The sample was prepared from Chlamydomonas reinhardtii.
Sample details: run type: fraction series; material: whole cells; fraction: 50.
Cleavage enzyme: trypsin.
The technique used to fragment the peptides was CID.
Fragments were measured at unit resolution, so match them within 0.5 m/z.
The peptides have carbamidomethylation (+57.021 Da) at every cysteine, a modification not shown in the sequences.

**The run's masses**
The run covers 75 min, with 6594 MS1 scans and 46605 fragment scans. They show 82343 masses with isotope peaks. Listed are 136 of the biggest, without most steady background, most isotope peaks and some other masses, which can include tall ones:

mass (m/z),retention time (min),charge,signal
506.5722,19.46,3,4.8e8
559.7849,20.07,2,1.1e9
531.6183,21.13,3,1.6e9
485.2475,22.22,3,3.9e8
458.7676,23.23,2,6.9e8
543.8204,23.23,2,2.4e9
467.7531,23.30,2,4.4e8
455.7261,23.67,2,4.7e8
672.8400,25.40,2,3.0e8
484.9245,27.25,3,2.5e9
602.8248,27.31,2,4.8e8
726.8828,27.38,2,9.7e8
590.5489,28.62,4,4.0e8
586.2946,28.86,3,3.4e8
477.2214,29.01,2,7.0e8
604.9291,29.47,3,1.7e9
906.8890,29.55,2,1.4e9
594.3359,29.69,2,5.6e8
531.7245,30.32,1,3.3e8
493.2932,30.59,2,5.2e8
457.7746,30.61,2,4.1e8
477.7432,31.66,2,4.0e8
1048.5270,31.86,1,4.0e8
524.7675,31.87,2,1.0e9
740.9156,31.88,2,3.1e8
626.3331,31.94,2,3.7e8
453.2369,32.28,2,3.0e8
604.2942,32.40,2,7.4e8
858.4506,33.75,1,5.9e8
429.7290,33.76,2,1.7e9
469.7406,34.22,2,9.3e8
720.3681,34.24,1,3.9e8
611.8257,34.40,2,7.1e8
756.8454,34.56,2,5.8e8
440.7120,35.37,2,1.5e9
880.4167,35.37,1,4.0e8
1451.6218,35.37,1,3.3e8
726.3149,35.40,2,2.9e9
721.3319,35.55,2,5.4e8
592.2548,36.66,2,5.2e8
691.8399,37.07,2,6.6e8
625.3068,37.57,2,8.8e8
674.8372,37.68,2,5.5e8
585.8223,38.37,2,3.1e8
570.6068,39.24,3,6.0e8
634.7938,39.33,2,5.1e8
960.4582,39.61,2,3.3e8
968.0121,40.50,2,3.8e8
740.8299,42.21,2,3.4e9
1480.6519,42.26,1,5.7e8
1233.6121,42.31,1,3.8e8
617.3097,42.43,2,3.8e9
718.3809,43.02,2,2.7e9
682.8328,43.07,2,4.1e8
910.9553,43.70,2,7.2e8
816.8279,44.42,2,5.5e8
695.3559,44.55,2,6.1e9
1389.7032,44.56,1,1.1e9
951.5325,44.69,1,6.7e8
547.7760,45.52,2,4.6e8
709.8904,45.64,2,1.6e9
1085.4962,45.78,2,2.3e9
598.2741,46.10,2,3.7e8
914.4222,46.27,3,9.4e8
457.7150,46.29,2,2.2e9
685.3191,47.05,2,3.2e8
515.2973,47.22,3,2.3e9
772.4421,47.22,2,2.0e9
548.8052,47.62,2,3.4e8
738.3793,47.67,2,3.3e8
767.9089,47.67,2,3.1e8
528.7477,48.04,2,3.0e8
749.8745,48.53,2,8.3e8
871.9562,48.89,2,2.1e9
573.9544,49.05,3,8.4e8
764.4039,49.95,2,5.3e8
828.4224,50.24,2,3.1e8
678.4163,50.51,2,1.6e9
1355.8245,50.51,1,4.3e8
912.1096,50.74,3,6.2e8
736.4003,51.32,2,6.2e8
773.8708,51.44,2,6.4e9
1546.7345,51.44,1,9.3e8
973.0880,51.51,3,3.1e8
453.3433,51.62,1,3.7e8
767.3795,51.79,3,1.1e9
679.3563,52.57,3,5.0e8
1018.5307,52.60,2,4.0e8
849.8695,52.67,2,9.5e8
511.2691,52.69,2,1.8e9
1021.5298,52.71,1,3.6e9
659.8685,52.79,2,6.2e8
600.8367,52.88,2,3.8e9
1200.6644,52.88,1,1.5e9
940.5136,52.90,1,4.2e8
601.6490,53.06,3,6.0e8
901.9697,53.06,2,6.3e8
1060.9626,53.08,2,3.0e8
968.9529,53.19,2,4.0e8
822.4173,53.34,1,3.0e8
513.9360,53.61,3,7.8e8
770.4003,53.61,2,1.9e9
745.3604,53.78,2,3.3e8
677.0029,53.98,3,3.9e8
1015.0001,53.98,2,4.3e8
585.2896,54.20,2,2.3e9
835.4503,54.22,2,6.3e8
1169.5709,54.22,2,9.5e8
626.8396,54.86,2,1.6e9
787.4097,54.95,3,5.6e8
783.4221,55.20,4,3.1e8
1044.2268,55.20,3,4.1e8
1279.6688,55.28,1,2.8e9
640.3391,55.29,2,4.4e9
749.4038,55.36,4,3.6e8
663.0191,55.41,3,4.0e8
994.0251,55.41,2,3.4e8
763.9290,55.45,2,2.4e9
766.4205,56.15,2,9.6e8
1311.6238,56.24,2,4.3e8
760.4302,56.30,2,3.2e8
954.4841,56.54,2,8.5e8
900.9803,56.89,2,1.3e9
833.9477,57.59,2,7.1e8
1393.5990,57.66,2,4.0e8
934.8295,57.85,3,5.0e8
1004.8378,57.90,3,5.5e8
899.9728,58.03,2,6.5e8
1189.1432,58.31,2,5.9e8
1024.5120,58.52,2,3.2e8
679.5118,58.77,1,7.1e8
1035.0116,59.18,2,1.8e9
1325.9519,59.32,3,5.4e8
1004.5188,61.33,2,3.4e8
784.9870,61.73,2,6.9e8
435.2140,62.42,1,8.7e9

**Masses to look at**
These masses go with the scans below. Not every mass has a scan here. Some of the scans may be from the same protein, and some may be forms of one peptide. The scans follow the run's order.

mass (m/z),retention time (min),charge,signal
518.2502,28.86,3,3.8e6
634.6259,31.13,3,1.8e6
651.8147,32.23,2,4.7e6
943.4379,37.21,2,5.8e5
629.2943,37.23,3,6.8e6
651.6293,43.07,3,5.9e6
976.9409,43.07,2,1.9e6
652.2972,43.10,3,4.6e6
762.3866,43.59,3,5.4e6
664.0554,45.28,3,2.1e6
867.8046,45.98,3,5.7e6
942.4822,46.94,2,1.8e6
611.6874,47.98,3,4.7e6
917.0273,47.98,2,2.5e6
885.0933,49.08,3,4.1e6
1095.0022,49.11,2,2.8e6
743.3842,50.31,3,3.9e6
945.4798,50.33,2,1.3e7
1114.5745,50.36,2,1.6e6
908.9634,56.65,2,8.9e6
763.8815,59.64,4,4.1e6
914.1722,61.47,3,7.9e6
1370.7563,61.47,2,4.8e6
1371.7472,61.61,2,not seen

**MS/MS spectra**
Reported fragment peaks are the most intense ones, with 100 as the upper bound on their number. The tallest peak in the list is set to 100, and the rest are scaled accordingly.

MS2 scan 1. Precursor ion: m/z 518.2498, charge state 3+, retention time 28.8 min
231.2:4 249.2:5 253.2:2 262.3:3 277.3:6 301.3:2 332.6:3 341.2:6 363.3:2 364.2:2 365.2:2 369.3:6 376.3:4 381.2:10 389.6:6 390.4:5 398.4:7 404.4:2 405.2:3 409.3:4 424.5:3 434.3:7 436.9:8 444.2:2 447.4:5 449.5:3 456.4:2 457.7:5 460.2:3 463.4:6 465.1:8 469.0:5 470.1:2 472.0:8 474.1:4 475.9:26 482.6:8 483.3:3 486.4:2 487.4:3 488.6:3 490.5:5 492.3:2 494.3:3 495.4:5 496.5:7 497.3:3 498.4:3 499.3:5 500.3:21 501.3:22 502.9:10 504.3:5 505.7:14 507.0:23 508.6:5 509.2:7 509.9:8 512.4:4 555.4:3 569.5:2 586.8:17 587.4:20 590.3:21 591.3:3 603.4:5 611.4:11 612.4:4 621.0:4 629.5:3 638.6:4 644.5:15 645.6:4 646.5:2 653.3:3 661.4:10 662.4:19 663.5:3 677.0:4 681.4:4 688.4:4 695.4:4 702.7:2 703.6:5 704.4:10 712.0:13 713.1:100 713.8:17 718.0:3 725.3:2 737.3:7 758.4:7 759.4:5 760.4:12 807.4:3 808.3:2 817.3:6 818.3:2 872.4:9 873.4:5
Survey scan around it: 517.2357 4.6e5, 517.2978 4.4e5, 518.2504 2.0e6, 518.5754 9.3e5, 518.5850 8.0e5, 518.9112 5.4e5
Candidates: {"KHDYHNFVFSMK": 0.99}
From: 4-hydroxy-3-methylbut-2-en-1-yl diphosphate synthase (ferredoxin), chloroplastic (CHLRE_12g490350v5, A8ILN4)
Peak assignments:
713.1,y11++
475.9,y11+++
586.8,y9++
644.5,y10++
505.7,y8++
611.4,y5+
381.2,b3+
872.4,y7+
472.0,b7++
758.4,y6+
873.4,y7+ M+1
612.4,y5+ M+1
681.4,b5+

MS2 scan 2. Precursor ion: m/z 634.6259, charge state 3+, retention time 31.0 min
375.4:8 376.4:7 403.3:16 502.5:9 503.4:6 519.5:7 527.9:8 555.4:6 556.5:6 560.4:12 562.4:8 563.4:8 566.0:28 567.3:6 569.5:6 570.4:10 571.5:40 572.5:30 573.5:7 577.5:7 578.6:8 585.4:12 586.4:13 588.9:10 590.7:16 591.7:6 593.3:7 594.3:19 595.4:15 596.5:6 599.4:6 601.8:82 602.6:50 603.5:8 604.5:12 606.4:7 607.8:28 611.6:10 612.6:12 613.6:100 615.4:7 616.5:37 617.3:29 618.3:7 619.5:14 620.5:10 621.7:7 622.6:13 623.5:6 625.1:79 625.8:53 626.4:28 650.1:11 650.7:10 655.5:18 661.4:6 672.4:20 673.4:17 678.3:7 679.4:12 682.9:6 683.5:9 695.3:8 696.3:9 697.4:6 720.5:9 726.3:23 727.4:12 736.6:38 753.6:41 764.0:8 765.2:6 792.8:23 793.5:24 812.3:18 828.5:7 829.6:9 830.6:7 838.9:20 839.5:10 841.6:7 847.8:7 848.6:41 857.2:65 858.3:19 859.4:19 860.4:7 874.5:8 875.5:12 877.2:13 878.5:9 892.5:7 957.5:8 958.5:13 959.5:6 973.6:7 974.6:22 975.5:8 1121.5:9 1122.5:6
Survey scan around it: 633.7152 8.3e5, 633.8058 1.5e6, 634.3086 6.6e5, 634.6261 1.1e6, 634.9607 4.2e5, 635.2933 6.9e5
Candidates: {"[+42.0106]-M[+15.9949]QLNVAHHYCESINK": 0.95}
From: 4-hydroxy-3-methylbut-2-en-1-yl diphosphate synthase (ferredoxin), chloroplastic (CHLRE_12g490350v5, A8ILN4)
Peak assignments:
857.2,y14++
736.6,y12++
594.3,y9++
403.3,a3+
679.4,y11++
878.5,b14++

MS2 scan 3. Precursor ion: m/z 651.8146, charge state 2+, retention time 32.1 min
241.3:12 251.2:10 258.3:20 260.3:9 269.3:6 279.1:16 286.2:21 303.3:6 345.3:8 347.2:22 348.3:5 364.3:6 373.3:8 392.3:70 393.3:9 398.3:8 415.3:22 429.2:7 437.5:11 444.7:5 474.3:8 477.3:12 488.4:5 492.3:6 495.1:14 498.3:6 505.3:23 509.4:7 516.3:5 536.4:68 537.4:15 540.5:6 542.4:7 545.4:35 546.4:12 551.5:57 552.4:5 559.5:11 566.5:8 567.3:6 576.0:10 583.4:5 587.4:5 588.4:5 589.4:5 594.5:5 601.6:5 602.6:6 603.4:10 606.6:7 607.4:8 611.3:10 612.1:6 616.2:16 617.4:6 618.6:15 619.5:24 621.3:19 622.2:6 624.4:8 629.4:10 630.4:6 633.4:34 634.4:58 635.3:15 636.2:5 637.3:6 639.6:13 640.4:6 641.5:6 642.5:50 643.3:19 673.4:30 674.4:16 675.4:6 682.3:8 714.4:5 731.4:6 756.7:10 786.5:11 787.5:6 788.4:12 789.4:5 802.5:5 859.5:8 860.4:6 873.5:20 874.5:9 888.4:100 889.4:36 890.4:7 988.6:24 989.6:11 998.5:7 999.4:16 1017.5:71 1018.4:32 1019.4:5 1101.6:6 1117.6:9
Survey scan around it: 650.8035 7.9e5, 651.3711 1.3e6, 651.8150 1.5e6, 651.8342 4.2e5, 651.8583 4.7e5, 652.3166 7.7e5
Candidates: {"WVEPAVEEESK": 0.95}
From: 4-hydroxy-3-methylbut-2-en-1-yl diphosphate synthase (ferredoxin), chloroplastic (CHLRE_12g490350v5, A8ILN4)
Peak assignments:
888.4,y8+
1017.5,y9+
642.5,precursor-H2O++
889.4,y8+ M+1
1018.4,y9+ M+1
415.3,b3+
286.2,b2+
258.3,a2+
621.3,y5+
603.4,y5-H2O+
474.3,y4-H2O+
682.3,b6+
492.3,y4+
622.2,y5+ M+1
583.4,b5+

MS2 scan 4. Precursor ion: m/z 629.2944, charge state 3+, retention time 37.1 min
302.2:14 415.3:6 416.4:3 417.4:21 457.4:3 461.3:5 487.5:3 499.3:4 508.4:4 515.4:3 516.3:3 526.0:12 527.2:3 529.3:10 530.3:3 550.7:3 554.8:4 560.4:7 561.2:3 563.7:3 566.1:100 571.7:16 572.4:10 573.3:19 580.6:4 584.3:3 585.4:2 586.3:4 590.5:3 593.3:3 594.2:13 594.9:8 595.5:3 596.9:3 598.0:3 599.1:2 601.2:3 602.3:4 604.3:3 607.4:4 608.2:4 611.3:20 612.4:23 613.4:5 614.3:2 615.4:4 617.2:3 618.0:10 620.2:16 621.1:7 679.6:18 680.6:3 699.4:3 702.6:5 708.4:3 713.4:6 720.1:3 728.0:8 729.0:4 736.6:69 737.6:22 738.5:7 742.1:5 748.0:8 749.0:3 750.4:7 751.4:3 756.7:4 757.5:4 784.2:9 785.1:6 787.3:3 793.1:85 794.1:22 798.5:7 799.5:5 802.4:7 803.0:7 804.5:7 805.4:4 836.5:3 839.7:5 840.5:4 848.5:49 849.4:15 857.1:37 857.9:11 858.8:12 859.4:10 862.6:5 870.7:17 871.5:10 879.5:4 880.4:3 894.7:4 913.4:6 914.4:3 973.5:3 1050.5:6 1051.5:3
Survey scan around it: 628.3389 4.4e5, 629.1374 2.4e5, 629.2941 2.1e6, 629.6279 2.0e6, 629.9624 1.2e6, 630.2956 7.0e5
Relative to scan 2, the neutral mass is about 15.99 Da lighter. Recurring here: that scan's y9++, y11++, y12++ and y14++. Moved by the same mass, divided by the ion's charge: scan 2's b14++ to 870.7.
Candidates: {"[+42.0106]-MQLNVAHHYCESINK": 0.99}
From: 4-hydroxy-3-methylbut-2-en-1-yl diphosphate synthase (ferredoxin), chloroplastic (CHLRE_12g490350v5, A8ILN4)
Peak assignments:
793.1,y13++
736.6,y12++
857.1,y14++
611.3,b5-NH3+
573.3,y5-NH3+
679.6,y11++
870.7,b14++
571.7,y14+++
302.2,b2+
594.2,y9++
526.0,y8++
572.4,y5-H2O+
529.3,b4+
748.0,b12-H2O++
750.4,y6+
913.4,y7+
1050.5,y8+
415.3,b3+
461.3,y4+
699.4,b6+
590.5,y5+
914.4,y7+ M+1
836.5,b7+
1051.5,y8+ M+1
973.5,b8+
751.4,y6+ M+1
530.3,b4+ M+1

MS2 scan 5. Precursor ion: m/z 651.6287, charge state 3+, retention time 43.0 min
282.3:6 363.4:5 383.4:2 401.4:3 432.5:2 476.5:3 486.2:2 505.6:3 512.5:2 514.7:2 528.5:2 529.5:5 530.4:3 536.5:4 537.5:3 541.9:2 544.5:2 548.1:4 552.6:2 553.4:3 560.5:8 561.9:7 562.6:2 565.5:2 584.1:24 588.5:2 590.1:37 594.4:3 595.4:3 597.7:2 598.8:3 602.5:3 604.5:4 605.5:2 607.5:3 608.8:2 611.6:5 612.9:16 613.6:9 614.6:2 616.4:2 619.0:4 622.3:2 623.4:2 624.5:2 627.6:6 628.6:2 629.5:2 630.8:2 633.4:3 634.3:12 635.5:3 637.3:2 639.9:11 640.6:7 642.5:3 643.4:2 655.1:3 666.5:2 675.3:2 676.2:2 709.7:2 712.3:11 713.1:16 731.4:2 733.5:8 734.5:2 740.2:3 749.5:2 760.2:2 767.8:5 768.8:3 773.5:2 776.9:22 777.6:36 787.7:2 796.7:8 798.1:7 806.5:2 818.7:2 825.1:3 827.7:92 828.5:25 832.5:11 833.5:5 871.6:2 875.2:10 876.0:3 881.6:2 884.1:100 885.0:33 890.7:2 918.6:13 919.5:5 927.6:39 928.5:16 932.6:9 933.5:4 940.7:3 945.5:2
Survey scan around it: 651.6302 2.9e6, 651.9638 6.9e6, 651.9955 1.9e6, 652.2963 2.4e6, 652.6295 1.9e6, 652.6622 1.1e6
Candidates: {"VSLTEDPEFEMDPCKR": 0.99}
From: 4-hydroxy-3-methylbut-2-en-1-yl diphosphate synthase (ferredoxin), chloroplastic (CHLRE_12g490350v5, A8ILN4)
Peak assignments:
884.1,y14++
827.7,y13++
927.6,y15++
776.9,y12++
918.6,y15-H2O++
639.9,b11++
712.3,y11++
806.5,y6+

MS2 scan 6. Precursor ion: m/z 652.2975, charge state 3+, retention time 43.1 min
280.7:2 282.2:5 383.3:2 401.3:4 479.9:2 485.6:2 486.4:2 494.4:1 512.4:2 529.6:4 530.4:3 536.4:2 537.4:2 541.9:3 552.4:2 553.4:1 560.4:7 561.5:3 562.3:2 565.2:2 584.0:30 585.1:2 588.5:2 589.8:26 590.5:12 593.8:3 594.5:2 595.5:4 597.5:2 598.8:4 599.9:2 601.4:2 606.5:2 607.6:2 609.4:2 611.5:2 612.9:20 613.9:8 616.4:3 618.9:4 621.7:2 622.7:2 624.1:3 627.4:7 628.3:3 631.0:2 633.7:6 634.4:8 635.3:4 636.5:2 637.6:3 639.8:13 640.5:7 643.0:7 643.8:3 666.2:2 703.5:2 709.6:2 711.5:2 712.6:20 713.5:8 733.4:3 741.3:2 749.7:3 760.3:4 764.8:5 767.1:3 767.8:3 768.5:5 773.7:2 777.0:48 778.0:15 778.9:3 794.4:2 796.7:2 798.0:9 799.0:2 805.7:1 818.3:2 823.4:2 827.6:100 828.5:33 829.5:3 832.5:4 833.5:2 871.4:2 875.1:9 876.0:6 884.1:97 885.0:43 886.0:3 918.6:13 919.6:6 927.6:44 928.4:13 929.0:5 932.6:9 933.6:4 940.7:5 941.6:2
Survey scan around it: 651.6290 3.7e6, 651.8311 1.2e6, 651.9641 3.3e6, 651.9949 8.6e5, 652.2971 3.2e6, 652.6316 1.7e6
Candidates: {"VSLTEDPEFEMDPCKR as its M+2 isotope": 0.99}
From: 4-hydroxy-3-methylbut-2-en-1-yl diphosphate synthase (ferredoxin), chloroplastic (CHLRE_12g490350v5, A8ILN4)
Peak assignments:
827.6,y13++
884.1,y14++
777.0,y12++
927.6,y15++
589.8,y14+++
712.6,y11++
639.8,b11++
918.6,y15-H2O++ or y7-NH3+
875.1,y14-H2O++
560.4,y4+
401.3,b4+
561.5,y4+ M+1

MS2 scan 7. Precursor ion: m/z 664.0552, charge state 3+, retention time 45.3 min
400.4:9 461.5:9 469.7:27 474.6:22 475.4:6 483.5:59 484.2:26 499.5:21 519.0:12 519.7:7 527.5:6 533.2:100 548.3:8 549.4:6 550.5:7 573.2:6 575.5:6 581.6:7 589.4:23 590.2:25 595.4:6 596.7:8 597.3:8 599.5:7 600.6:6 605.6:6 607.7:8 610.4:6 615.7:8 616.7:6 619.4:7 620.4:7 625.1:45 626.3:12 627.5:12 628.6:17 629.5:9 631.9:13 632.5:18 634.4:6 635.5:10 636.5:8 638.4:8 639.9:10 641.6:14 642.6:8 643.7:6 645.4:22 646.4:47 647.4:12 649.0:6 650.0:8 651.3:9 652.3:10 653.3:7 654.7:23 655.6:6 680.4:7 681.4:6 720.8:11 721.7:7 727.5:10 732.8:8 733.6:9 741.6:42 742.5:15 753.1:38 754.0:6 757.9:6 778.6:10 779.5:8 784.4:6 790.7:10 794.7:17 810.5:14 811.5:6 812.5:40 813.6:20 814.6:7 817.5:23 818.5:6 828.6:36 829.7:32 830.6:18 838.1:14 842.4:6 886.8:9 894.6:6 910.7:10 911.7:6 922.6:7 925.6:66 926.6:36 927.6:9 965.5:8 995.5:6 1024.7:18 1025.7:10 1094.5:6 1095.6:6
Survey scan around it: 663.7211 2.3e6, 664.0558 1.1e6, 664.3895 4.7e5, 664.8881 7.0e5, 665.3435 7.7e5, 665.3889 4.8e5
Candidates: {"RLQEVTTHVIAPIEALAK as its M+1 isotope": 0.98}
From: 4-hydroxy-3-methylbut-2-en-1-yl diphosphate synthase (ferredoxin), chloroplastic (CHLRE_12g490350v5, A8ILN4)
Peak assignments:
533.2,b9++
925.6,y9+
483.5,b8++
625.1,b11++
741.6,y7+
812.5,y8+
926.6,y9+ M+1
828.6,b7+
589.4,b10++
813.6,y8+ M+1
1024.7,y10+
794.7,b14++
742.5,y7+ M+1
810.5,b7-H2O+
631.9,y12++
1025.7,y10+ M+1
727.5,b6+
886.8,b16++
965.5,b8+

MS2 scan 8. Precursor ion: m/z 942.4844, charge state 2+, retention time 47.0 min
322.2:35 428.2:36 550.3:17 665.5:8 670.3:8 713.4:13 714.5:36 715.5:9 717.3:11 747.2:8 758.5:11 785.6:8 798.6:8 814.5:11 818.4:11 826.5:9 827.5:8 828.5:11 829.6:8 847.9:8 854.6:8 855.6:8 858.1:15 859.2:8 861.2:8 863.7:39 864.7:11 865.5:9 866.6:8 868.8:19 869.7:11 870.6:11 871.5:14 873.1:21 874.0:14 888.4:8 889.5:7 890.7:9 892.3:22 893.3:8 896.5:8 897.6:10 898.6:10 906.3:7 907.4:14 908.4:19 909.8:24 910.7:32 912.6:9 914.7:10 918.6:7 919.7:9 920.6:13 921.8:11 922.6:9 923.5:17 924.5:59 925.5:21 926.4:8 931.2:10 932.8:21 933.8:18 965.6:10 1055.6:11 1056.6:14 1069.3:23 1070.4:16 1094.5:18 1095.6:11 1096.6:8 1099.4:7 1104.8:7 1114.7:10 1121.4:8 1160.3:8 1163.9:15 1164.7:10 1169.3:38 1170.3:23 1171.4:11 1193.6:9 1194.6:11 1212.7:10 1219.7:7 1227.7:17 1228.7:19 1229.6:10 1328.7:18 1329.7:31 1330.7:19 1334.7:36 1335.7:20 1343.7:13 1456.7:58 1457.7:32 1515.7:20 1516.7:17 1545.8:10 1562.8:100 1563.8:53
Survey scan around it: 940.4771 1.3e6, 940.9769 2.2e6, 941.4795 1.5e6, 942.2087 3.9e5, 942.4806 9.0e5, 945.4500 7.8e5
Candidates: {"RVGDLPVQAPGEDLDFR": 0.99}
From: 4-hydroxy-3-methylbut-2-en-1-yl diphosphate synthase (ferredoxin), chloroplastic (CHLRE_12g490350v5, A8ILN4)
Peak assignments:
1562.8,b15+
1456.7,y13+
1563.8,b15+ M+1
1334.7,b13+
428.2,b4+
322.2,y2+
1457.7,y13+ M+1
1335.7,b13+ M+1
550.3,y4+
1343.7,y12+
1545.8,b15-NH3+
665.5,y5+
855.6,b16++ or y16-H2O++
1219.7,b12+
918.6,b9-H2O+

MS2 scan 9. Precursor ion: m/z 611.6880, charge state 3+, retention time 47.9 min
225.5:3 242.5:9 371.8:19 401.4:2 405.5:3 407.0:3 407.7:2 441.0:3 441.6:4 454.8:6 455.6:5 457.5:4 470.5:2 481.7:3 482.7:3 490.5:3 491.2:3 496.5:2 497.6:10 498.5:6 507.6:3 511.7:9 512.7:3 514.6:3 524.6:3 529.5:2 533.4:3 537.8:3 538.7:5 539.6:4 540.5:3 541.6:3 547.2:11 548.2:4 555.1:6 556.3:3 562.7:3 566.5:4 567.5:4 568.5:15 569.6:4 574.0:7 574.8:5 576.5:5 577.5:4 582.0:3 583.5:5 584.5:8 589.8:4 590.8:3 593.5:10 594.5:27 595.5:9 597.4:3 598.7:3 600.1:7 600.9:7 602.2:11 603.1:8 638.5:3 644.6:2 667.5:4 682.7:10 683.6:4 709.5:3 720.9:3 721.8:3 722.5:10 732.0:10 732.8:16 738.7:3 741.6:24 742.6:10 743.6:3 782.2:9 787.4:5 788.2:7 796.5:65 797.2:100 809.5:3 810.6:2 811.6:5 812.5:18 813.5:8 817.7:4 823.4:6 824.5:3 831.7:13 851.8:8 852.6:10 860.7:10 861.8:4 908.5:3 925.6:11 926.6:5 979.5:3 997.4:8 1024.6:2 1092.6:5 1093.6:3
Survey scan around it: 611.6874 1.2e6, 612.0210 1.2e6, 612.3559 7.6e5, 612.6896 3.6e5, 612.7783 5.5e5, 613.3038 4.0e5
Candidates: {"LQEVTTHVIAPIEALAK": 0.99}
From: 4-hydroxy-3-methylbut-2-en-1-yl diphosphate synthase (ferredoxin), chloroplastic (CHLRE_12g490350v5, A8ILN4)
Peak assignments:
796.5,y15++
741.6,y7+
812.5,y8+
547.2,b10++
925.6,y9+
682.7,y13++
860.7,y16++
742.6,y7+ M+1
732.0,y14++
511.7,b9++
813.5,y8+ M+1
926.6,y9+ M+1
1092.6,b10+
908.5,b8+
809.5,b7+
1093.6,b10+ M+1
1024.6,y10+

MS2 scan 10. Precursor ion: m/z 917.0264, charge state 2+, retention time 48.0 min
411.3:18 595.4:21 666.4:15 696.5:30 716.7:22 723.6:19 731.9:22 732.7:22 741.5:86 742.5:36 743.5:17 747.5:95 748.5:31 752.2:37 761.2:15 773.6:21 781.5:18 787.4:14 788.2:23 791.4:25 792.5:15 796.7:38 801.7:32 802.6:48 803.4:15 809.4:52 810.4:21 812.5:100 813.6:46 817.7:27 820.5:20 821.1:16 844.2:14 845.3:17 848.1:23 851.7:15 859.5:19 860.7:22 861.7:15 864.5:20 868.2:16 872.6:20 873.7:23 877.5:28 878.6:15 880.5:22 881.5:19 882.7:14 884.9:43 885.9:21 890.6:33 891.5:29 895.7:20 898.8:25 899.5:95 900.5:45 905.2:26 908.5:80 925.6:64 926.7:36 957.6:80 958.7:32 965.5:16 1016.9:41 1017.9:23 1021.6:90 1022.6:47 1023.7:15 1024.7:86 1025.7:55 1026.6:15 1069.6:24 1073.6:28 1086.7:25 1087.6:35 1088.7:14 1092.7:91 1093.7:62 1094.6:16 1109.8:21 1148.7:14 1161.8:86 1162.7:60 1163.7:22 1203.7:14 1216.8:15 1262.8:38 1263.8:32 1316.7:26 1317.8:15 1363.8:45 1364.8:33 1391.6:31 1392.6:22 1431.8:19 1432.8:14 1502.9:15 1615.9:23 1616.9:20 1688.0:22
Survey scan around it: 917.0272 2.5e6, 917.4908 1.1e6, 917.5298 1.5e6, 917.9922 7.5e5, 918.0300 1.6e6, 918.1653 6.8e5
The same neutral mass as scan 9, in a different charge state and at about the same time. Recurring here: scan 9's b7+, b10+, y7+, y8+, y9+, y10+, y15++ and y16++.
Candidates: {"LQEVTTHVIAPIEALAK": 0.99}
From: 4-hydroxy-3-methylbut-2-en-1-yl diphosphate synthase (ferredoxin), chloroplastic (CHLRE_12g490350v5, A8ILN4)
Peak assignments:
812.5,y8+
1092.7,b10+
1021.6,b9+
741.5,y7+
1024.7,y10+
1161.8,y11+
925.6,y9+
1093.7,b10+ M+1
1162.7,y11+ M+1
1025.7,y10+ M+1
809.4,b7+
1022.6,b9+ M+1
813.6,y8+ M+1
1363.8,y13+
796.7,y15++
1262.8,y12+
742.5,y7+ M+1
926.7,y9+ M+1
890.6,b8-H2O+
1364.8,y13+ M+1
1263.8,y12+ M+1
791.4,b7-H2O+
1615.9,b15+
860.7,y16++
880.5,a8+
810.4,b7+ M+1
1616.9,b15+ M+1
1431.8,b13+
781.5,a7+
1502.9,b14+
1432.8,b13+ M+1

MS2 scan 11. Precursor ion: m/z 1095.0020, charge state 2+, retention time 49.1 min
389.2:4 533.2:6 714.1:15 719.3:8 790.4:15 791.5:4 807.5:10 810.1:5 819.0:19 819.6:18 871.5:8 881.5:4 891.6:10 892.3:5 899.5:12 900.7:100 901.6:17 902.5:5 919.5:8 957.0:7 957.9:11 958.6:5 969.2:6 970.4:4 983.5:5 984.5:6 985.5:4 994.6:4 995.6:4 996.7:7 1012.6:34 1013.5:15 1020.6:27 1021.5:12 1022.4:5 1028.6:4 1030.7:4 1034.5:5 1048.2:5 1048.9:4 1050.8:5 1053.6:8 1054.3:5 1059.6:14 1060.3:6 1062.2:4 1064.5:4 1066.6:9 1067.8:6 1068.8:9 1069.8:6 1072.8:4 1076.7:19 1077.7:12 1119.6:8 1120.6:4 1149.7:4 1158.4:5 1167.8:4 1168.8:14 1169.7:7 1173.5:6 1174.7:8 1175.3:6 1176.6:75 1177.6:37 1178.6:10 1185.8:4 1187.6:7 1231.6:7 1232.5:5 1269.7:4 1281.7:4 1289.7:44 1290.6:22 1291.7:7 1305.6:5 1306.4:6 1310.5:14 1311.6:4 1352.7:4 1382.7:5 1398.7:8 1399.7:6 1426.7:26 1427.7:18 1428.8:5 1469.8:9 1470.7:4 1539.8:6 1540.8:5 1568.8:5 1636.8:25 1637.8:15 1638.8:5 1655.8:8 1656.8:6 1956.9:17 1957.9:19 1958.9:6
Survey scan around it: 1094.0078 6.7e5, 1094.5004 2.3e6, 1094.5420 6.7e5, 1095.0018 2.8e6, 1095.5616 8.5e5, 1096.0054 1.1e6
Candidates: {"SWDYPLHLGVTEAGEGEDGR as its M+1 isotope": 0.99}
From: 4-hydroxy-3-methylbut-2-en-1-yl diphosphate synthase (ferredoxin), chloroplastic (CHLRE_12g490350v5, A8ILN4)
Peak assignments:
900.7,y17++
1176.6,y12+
1289.7,y13+
1177.6,y12+ M+1
1012.6,b8+
1020.6,y10+
1426.7,y14+
1636.8,y16+
1290.6,y13+ M+1
819.0,y16++
1957.9,b18+ M+1
1427.7,y14+ M+1
1956.9,b18+
1013.5,b8+ M+1
714.1,y14++
790.4,y8+
1168.8,b10+
1021.5,y10+ M+1
899.5,b7+
957.9,y18++
891.6,y17-H2O++
1469.8,b13+
871.5,a7+
719.3,y7+
919.5,y9+
1119.6,y11+
1398.7,b12+
1655.8,b15+
1169.7,b10+ M+1
533.2,y5+
1539.8,y15+
984.5,a8+
1656.8,b15+ M+1
1399.7,b12+ M+1
1540.8,y15+ M+1
1269.7,b11+
389.2,b3+
791.5,y8+ M+1
1470.7,b13+ M+1
994.6,b8-H2O+
881.5,b7-H2O+
1120.6,y11+ M+1

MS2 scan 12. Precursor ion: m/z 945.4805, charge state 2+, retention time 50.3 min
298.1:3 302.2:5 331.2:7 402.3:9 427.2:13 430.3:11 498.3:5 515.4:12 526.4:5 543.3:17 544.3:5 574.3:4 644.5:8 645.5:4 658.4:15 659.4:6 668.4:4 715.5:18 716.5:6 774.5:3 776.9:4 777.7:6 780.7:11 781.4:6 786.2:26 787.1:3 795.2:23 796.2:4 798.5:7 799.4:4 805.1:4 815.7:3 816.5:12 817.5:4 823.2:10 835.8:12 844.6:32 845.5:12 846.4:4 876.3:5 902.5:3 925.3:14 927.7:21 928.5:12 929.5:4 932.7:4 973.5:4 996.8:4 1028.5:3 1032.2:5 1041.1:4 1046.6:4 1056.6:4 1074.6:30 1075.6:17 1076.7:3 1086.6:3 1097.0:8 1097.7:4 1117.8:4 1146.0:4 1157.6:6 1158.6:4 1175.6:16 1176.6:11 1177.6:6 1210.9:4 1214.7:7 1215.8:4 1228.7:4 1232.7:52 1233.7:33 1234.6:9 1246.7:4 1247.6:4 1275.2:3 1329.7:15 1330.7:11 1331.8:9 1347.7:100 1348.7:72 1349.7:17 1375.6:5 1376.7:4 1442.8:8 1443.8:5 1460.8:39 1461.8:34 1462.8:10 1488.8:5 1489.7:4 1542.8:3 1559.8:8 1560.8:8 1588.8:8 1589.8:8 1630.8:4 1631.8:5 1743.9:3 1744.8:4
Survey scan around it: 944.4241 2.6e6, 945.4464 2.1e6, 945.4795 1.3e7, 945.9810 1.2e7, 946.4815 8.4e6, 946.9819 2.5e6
Candidates: {"MAVQIDGTETEAELAAIK": 0.99}
From: 4-hydroxy-3-methylbut-2-en-1-yl diphosphate synthase (ferredoxin), chloroplastic (CHLRE_12g490350v5, A8ILN4)
Peak assignments:
1347.7,y13+
1348.7,y13+ M+1
1232.7,y12+
1460.8,y14+
1461.8,y14+ M+1
1233.7,y12+ M+1
844.6,y8+ or y16++
1074.6,y10+
786.2,y15-H2O++
795.2,y15++
715.5,y7+ or b7+
1075.6,y10+ M+1
543.3,b5+
1175.6,y11+ or b11+
658.4,b6+
1329.7,y13-H2O+
816.5,b8+
515.4,y5+
430.3,b4+
402.3,y4+
1559.8,b15+
644.5,y6+
1442.8,y14-H2O+
1588.8,y15+
1589.8,y15+ M+1
1560.8,b15+ M+1
1214.7,y12-H2O+
331.2,y3+
798.5,b8-H2O+
659.4,b6+ M+1
526.4,b5-NH3+
1375.6,b13+
498.3,y5-NH3+
302.2,b3+
1488.8,b14+
544.3,b5+ M+1
1631.8,b16+ M+1
1489.7,b14+ M+1
1376.7,b13+ M+1
1046.6,b10+
1630.8,b16+
1228.7,b12-H2O+
1056.6,y10-H2O+
1246.7,b12+
817.5,b8+ M+1
645.5,y6+ M+1
1744.8,b17+ M+1
1028.5,b10-H2O+
1743.9,b17+
1542.8,b15-NH3+

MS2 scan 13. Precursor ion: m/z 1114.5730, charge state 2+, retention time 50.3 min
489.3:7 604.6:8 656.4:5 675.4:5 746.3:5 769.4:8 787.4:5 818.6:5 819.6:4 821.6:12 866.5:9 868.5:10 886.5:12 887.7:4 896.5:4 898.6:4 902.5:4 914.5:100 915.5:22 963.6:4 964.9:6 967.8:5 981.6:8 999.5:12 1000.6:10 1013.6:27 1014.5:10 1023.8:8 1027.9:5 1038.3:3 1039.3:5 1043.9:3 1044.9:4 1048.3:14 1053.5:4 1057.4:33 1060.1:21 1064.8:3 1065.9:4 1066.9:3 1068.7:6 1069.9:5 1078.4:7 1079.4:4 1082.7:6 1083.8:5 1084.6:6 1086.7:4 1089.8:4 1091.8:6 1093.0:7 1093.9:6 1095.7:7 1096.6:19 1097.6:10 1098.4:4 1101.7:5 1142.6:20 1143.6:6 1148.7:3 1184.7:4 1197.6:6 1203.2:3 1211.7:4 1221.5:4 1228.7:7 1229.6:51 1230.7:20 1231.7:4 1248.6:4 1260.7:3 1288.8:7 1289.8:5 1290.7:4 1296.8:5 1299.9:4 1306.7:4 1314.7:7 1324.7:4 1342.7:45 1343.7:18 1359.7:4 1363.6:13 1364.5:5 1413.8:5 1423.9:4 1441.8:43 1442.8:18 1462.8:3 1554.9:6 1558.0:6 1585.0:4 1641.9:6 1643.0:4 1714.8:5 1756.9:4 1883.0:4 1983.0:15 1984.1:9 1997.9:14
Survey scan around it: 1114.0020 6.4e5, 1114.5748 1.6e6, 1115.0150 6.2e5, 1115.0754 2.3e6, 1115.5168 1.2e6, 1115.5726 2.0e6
Candidates: {"DIATADSIVLSEVPAAADKDAR": 0.99}
From: 4-hydroxy-3-methylbut-2-en-1-yl diphosphate synthase (ferredoxin), chloroplastic (CHLRE_12g490350v5, A8ILN4)
Peak assignments:
914.5,y9+
1229.6,y12+
1342.7,y13+
1441.8,y14+
1057.4,y21++
1013.6,y10+
915.5,y9+ M+1
1230.7,y12+ M+1
1142.6,y11+
1442.8,y14+ M+1
1343.7,y13+ M+1
1983.0,b20+
1048.3,y21-H2O++
886.5,b9+
999.5,b10+
821.6,y16++
1014.5,y10+ M+1
868.5,b9-H2O+
1984.1,b20+ M+1
981.6,b10-H2O+
769.4,b8-H2O+
489.3,y4+
1314.7,b13+
1143.6,y11+ M+1
1197.6,b12-H2O+
1554.9,y15+
1641.9,y16+
1296.8,b13-H2O+
787.4,b8+
746.3,y7+
675.4,y6+
656.4,b7-H2O+
1756.9,y17+
1086.7,b11+
887.7,b9+ M+1
1324.7,y13-H2O+
896.5,y9-H2O+
1211.7,y12-H2O+
1643.0,y16+ M+1

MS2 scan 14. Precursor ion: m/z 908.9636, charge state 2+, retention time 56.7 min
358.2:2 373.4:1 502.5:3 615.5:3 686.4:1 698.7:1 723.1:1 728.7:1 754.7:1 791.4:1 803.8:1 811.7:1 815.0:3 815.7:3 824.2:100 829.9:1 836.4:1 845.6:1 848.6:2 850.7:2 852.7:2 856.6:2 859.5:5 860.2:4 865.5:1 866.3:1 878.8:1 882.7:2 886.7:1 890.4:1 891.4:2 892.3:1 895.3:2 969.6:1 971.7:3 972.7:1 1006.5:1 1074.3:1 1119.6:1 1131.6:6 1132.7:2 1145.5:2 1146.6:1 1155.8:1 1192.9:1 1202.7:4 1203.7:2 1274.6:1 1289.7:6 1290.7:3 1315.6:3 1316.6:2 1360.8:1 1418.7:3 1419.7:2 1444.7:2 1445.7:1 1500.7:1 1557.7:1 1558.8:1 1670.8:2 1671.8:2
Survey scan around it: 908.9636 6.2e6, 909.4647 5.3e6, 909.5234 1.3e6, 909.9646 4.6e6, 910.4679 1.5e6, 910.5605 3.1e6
Candidates: {"GIPMESACDQLIELIK": 0.99}
From: 4-hydroxy-3-methylbut-2-en-1-yl diphosphate synthase (ferredoxin), chloroplastic (CHLRE_12g490350v5, A8ILN4)
Peak assignments:
824.2,y14++
1131.6,y9+
1289.7,y11+
502.5,y4+
1290.7,y11+ M+1
815.0,y14-H2O++
1418.7,y12+
1315.6,b12+
971.7,y8+
615.5,y5+
1132.7,y9+ M+1
856.6,y7+
1316.6,b12+ M+1
1419.7,y12+ M+1
972.7,y8+ M+1

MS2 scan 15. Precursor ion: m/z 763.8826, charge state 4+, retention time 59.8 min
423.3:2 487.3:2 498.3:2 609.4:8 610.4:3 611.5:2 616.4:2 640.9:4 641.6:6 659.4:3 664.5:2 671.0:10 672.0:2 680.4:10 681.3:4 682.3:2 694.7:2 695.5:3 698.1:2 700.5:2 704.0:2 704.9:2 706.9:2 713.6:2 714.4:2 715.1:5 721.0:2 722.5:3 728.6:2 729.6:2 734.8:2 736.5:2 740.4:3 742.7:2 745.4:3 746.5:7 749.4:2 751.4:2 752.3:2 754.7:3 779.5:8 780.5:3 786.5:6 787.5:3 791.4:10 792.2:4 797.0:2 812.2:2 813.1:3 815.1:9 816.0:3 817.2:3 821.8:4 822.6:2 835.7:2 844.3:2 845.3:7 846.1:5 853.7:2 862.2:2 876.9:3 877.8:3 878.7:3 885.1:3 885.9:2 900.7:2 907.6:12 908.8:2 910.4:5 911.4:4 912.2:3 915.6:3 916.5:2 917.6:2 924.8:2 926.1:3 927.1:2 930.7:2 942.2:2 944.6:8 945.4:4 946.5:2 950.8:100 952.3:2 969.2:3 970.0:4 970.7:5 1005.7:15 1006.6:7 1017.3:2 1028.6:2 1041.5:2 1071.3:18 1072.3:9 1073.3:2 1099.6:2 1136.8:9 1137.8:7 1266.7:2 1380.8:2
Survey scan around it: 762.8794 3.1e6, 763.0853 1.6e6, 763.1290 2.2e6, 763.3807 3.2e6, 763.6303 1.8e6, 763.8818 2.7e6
Candidates: {"DKYDVPLVADIHFQPTVAMMVADAFEK as its M+2 isotope": 0.99}
From: 4-hydroxy-3-methylbut-2-en-1-yl diphosphate synthase (ferredoxin), chloroplastic (CHLRE_12g490350v5, A8ILN4)
Peak assignments:
1071.3,b19++
1005.7,b18++
680.4,y6+
671.0,b18+++
791.4,b21+++
1136.8,b20++
815.1,b22+++
779.5,y7+
609.4,y5+
910.4,y8+
911.4,y8+ M+1
681.3,y6+ M+1
780.5,y7+ M+1
610.4,y5+ M+1
1041.5,y9+

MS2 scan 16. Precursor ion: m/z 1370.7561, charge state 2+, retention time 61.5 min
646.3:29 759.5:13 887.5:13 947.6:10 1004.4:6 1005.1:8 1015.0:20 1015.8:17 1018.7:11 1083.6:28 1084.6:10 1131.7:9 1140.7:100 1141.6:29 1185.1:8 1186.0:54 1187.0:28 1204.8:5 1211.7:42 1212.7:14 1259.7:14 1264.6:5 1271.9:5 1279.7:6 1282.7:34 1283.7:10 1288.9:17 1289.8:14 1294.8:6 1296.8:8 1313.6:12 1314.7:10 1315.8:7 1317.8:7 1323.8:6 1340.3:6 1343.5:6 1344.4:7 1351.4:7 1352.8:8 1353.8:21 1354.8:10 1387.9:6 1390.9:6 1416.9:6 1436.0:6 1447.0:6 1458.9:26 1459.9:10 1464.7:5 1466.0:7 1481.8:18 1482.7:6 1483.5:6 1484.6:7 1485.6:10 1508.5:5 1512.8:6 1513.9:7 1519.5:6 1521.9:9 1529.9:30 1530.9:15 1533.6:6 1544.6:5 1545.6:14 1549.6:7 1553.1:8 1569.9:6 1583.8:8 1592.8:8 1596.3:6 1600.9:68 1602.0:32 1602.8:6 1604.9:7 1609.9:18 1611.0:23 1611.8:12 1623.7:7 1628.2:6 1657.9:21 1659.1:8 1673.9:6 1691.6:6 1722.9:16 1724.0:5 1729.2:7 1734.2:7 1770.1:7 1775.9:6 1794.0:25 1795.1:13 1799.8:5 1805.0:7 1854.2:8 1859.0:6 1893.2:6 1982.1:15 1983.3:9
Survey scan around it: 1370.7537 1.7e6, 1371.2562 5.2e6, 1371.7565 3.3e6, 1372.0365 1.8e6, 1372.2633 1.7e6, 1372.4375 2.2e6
Candidates: {"DPLPGAIALVALQQAAAGPVQLPEGSTR": 0.99}
From: 4-hydroxy-3-methylbut-2-en-1-yl diphosphate synthase (ferredoxin), chloroplastic (CHLRE_12g490350v5, A8ILN4)
Peak assignments:
1140.7,y11+
1600.9,b17+
1211.7,y12+
1282.7,y13+
1602.0,b17+ M+1
1529.9,b16+
1141.6,y11+ M+1
646.3,y6+
1083.6,y10+
1458.9,b15+
1794.0,y18+
1657.9,b18+
1353.8,y14+
1609.9,y16+
1481.8,y15+
1722.9,y17+
1982.1,b21+
1530.9,b16+ M+1
1212.7,y12+ M+1
1259.7,b13+
1795.1,y18+ M+1
759.5,y7+
887.5,y8+
1313.6,y27++
1018.7,b11+
1459.9,b15+ M+1
1354.8,y14+ M+1
1084.6,y10+ M+1
1283.7,y13+ M+1
947.6,b10+
1131.7,b12+
1983.3,b21+ M+1
1854.2,b20+
1659.1,b18+ M+1
1592.8,y16-NH3+
1775.9,y18-H2O+
1482.7,y15+ M+1
1387.9,b14+
1512.8,b16-NH3+
1893.2,y19+
1724.0,y17+ M+1
1464.7,y15-NH3+

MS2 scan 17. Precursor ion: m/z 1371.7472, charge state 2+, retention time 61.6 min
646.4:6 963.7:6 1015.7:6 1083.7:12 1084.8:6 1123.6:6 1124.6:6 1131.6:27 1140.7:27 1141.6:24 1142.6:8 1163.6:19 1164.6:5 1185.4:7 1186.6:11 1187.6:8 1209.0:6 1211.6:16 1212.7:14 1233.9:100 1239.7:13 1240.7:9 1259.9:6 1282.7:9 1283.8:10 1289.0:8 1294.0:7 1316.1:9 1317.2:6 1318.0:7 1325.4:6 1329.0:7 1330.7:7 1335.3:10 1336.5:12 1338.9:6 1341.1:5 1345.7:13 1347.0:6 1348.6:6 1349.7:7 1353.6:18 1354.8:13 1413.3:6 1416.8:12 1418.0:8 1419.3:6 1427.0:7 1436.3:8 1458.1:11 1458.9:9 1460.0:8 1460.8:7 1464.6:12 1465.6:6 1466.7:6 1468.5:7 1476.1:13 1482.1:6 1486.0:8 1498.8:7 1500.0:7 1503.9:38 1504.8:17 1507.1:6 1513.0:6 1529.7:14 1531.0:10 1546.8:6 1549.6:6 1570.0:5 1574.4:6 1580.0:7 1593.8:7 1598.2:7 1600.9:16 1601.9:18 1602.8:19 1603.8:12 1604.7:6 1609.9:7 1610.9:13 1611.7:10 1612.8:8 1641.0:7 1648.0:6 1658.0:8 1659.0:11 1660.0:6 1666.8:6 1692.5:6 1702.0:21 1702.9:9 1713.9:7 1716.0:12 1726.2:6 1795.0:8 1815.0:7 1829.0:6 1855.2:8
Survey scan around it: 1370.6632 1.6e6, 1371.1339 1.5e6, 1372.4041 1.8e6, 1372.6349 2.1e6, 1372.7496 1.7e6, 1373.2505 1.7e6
Candidates: {"DPLPGAIALVALQQ[+0.9840]AAAGPVQLPEGSTR as its M+1 isotope": 0.40, "DPLPGAIALVALQQAAAGPVQ[+0.9840]LPEGSTR as its M+1 isotope": 0.25, "DPLPGAIALVALQ[+0.9840]QAAAGPVQLPEGSTR as its M+1 isotope": 0.20, "YLPPETQVVLVSATLPAEVLEMTNK": 0.05}
From: 4-hydroxy-3-methylbut-2-en-1-yl diphosphate synthase (ferredoxin), chloroplastic (CHLRE_12g490350v5, A8ILN4)
Peak assignments (best match):
1131.6,b12+
1140.7,y11+
1141.6,y11+ M+1
1602.8,b17+ M+1
1353.6,y14+
1601.9,b17+
1211.6,y12+
1212.7,y12+ M+1
1610.9,y16+
1083.7,y10+
1659.0,b18+
1531.0,b16+
1611.7,y16+ M+1
1282.7,y13+
1795.0,y18+
1855.2,b20+
1593.8,y16-NH3+
1641.0,b18-H2O+
1084.8,y10+ M+1
1259.9,b13+
1123.6,y11-NH3+
1660.0,b18+ M+1
1513.0,b16-H2O+

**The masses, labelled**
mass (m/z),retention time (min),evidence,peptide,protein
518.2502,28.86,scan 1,KHDYHNFVFSMK,"4-hydroxy-3-methylbut-2-en-1-yl diphosphate synthase (ferredoxin), chloroplastic (A8ILN4)"
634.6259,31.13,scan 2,[+42.0106]-M[+15.9949]QLNVAHHYCESINK,"4-hydroxy-3-methylbut-2-en-1-yl diphosphate synthase (ferredoxin), chloroplastic (A8ILN4)"
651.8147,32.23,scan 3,WVEPAVEEESK,"4-hydroxy-3-methylbut-2-en-1-yl diphosphate synthase (ferredoxin), chloroplastic (A8ILN4)"
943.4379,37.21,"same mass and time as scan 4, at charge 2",[+42.0106]-MQLNVAHHYCESINK,"4-hydroxy-3-methylbut-2-en-1-yl diphosphate synthase (ferredoxin), chloroplastic (A8ILN4)"
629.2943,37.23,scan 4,[+42.0106]-MQLNVAHHYCESINK,"4-hydroxy-3-methylbut-2-en-1-yl diphosphate synthase (ferredoxin), chloroplastic (A8ILN4)"
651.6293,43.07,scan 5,VSLTEDPEFEMDPCKR,"4-hydroxy-3-methylbut-2-en-1-yl diphosphate synthase (ferredoxin), chloroplastic (A8ILN4)"
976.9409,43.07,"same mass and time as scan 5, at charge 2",VSLTEDPEFEMDPCKR,"4-hydroxy-3-methylbut-2-en-1-yl diphosphate synthase (ferredoxin), chloroplastic (A8ILN4)"
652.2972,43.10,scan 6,VSLTEDPEFEMDPCKR as its M+2 isotope,"4-hydroxy-3-methylbut-2-en-1-yl diphosphate synthase (ferredoxin), chloroplastic (A8ILN4)"
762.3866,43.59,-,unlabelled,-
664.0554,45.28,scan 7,RLQEVTTHVIAPIEALAK as its M+1 isotope,"4-hydroxy-3-methylbut-2-en-1-yl diphosphate synthase (ferredoxin), chloroplastic (A8ILN4)"
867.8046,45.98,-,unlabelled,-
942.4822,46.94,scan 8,RVGDLPVQAPGEDLDFR,"4-hydroxy-3-methylbut-2-en-1-yl diphosphate synthase (ferredoxin), chloroplastic (A8ILN4)"
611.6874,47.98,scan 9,LQEVTTHVIAPIEALAK,"4-hydroxy-3-methylbut-2-en-1-yl diphosphate synthase (ferredoxin), chloroplastic (A8ILN4)"
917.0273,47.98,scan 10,LQEVTTHVIAPIEALAK,"4-hydroxy-3-methylbut-2-en-1-yl diphosphate synthase (ferredoxin), chloroplastic (A8ILN4)"
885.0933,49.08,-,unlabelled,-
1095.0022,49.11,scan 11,SWDYPLHLGVTEAGEGEDGR as its M+1 isotope,"4-hydroxy-3-methylbut-2-en-1-yl diphosphate synthase (ferredoxin), chloroplastic (A8ILN4)"
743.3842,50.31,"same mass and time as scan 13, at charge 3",DIATADSIVLSEVPAAADKDAR,"4-hydroxy-3-methylbut-2-en-1-yl diphosphate synthase (ferredoxin), chloroplastic (A8ILN4)"
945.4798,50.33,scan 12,MAVQIDGTETEAELAAIK,"4-hydroxy-3-methylbut-2-en-1-yl diphosphate synthase (ferredoxin), chloroplastic (A8ILN4)"
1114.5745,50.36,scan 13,DIATADSIVLSEVPAAADKDAR,"4-hydroxy-3-methylbut-2-en-1-yl diphosphate synthase (ferredoxin), chloroplastic (A8ILN4)"
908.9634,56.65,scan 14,GIPMESACDQLIELIK,"4-hydroxy-3-methylbut-2-en-1-yl diphosphate synthase (ferredoxin), chloroplastic (A8ILN4)"
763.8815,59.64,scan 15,DKYDVPLVADIHFQPTVAMMVADAFEK as its M+2 isotope,"4-hydroxy-3-methylbut-2-en-1-yl diphosphate synthase (ferredoxin), chloroplastic (A8ILN4)"
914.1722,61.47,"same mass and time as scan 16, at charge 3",DPLPGAIALVALQQAAAGPVQLPEGSTR,"4-hydroxy-3-methylbut-2-en-1-yl diphosphate synthase (ferredoxin), chloroplastic (A8ILN4)"
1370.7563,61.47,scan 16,DPLPGAIALVALQQAAAGPVQLPEGSTR,"4-hydroxy-3-methylbut-2-en-1-yl diphosphate synthase (ferredoxin), chloroplastic (A8ILN4)"
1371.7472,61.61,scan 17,DPLPGAIALVALQQ[+0.9840]AAAGPVQLPEGSTR as its M+1 isotope (uncertain),"4-hydroxy-3-methylbut-2-en-1-yl diphosphate synthase (ferredoxin), chloroplastic (A8ILN4)"

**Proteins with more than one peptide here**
- Scans 1, 2, 3, 4, 5, 6, 7, 8, 9, 10, 11, 12, 13, 14, 15, 16 and 17: 13 peptides of 4-hydroxy-3-methylbut-2-en-1-yl diphosphate synthase (ferredoxin), chloroplastic (CHLRE_12g490350v5, A8ILN4). These scans cover residues 1-15, 91-117, 205-216, 238-257, 278-293, 324-340, 380-401, 406-469, 645-660 and 665-675 of its 681 residues.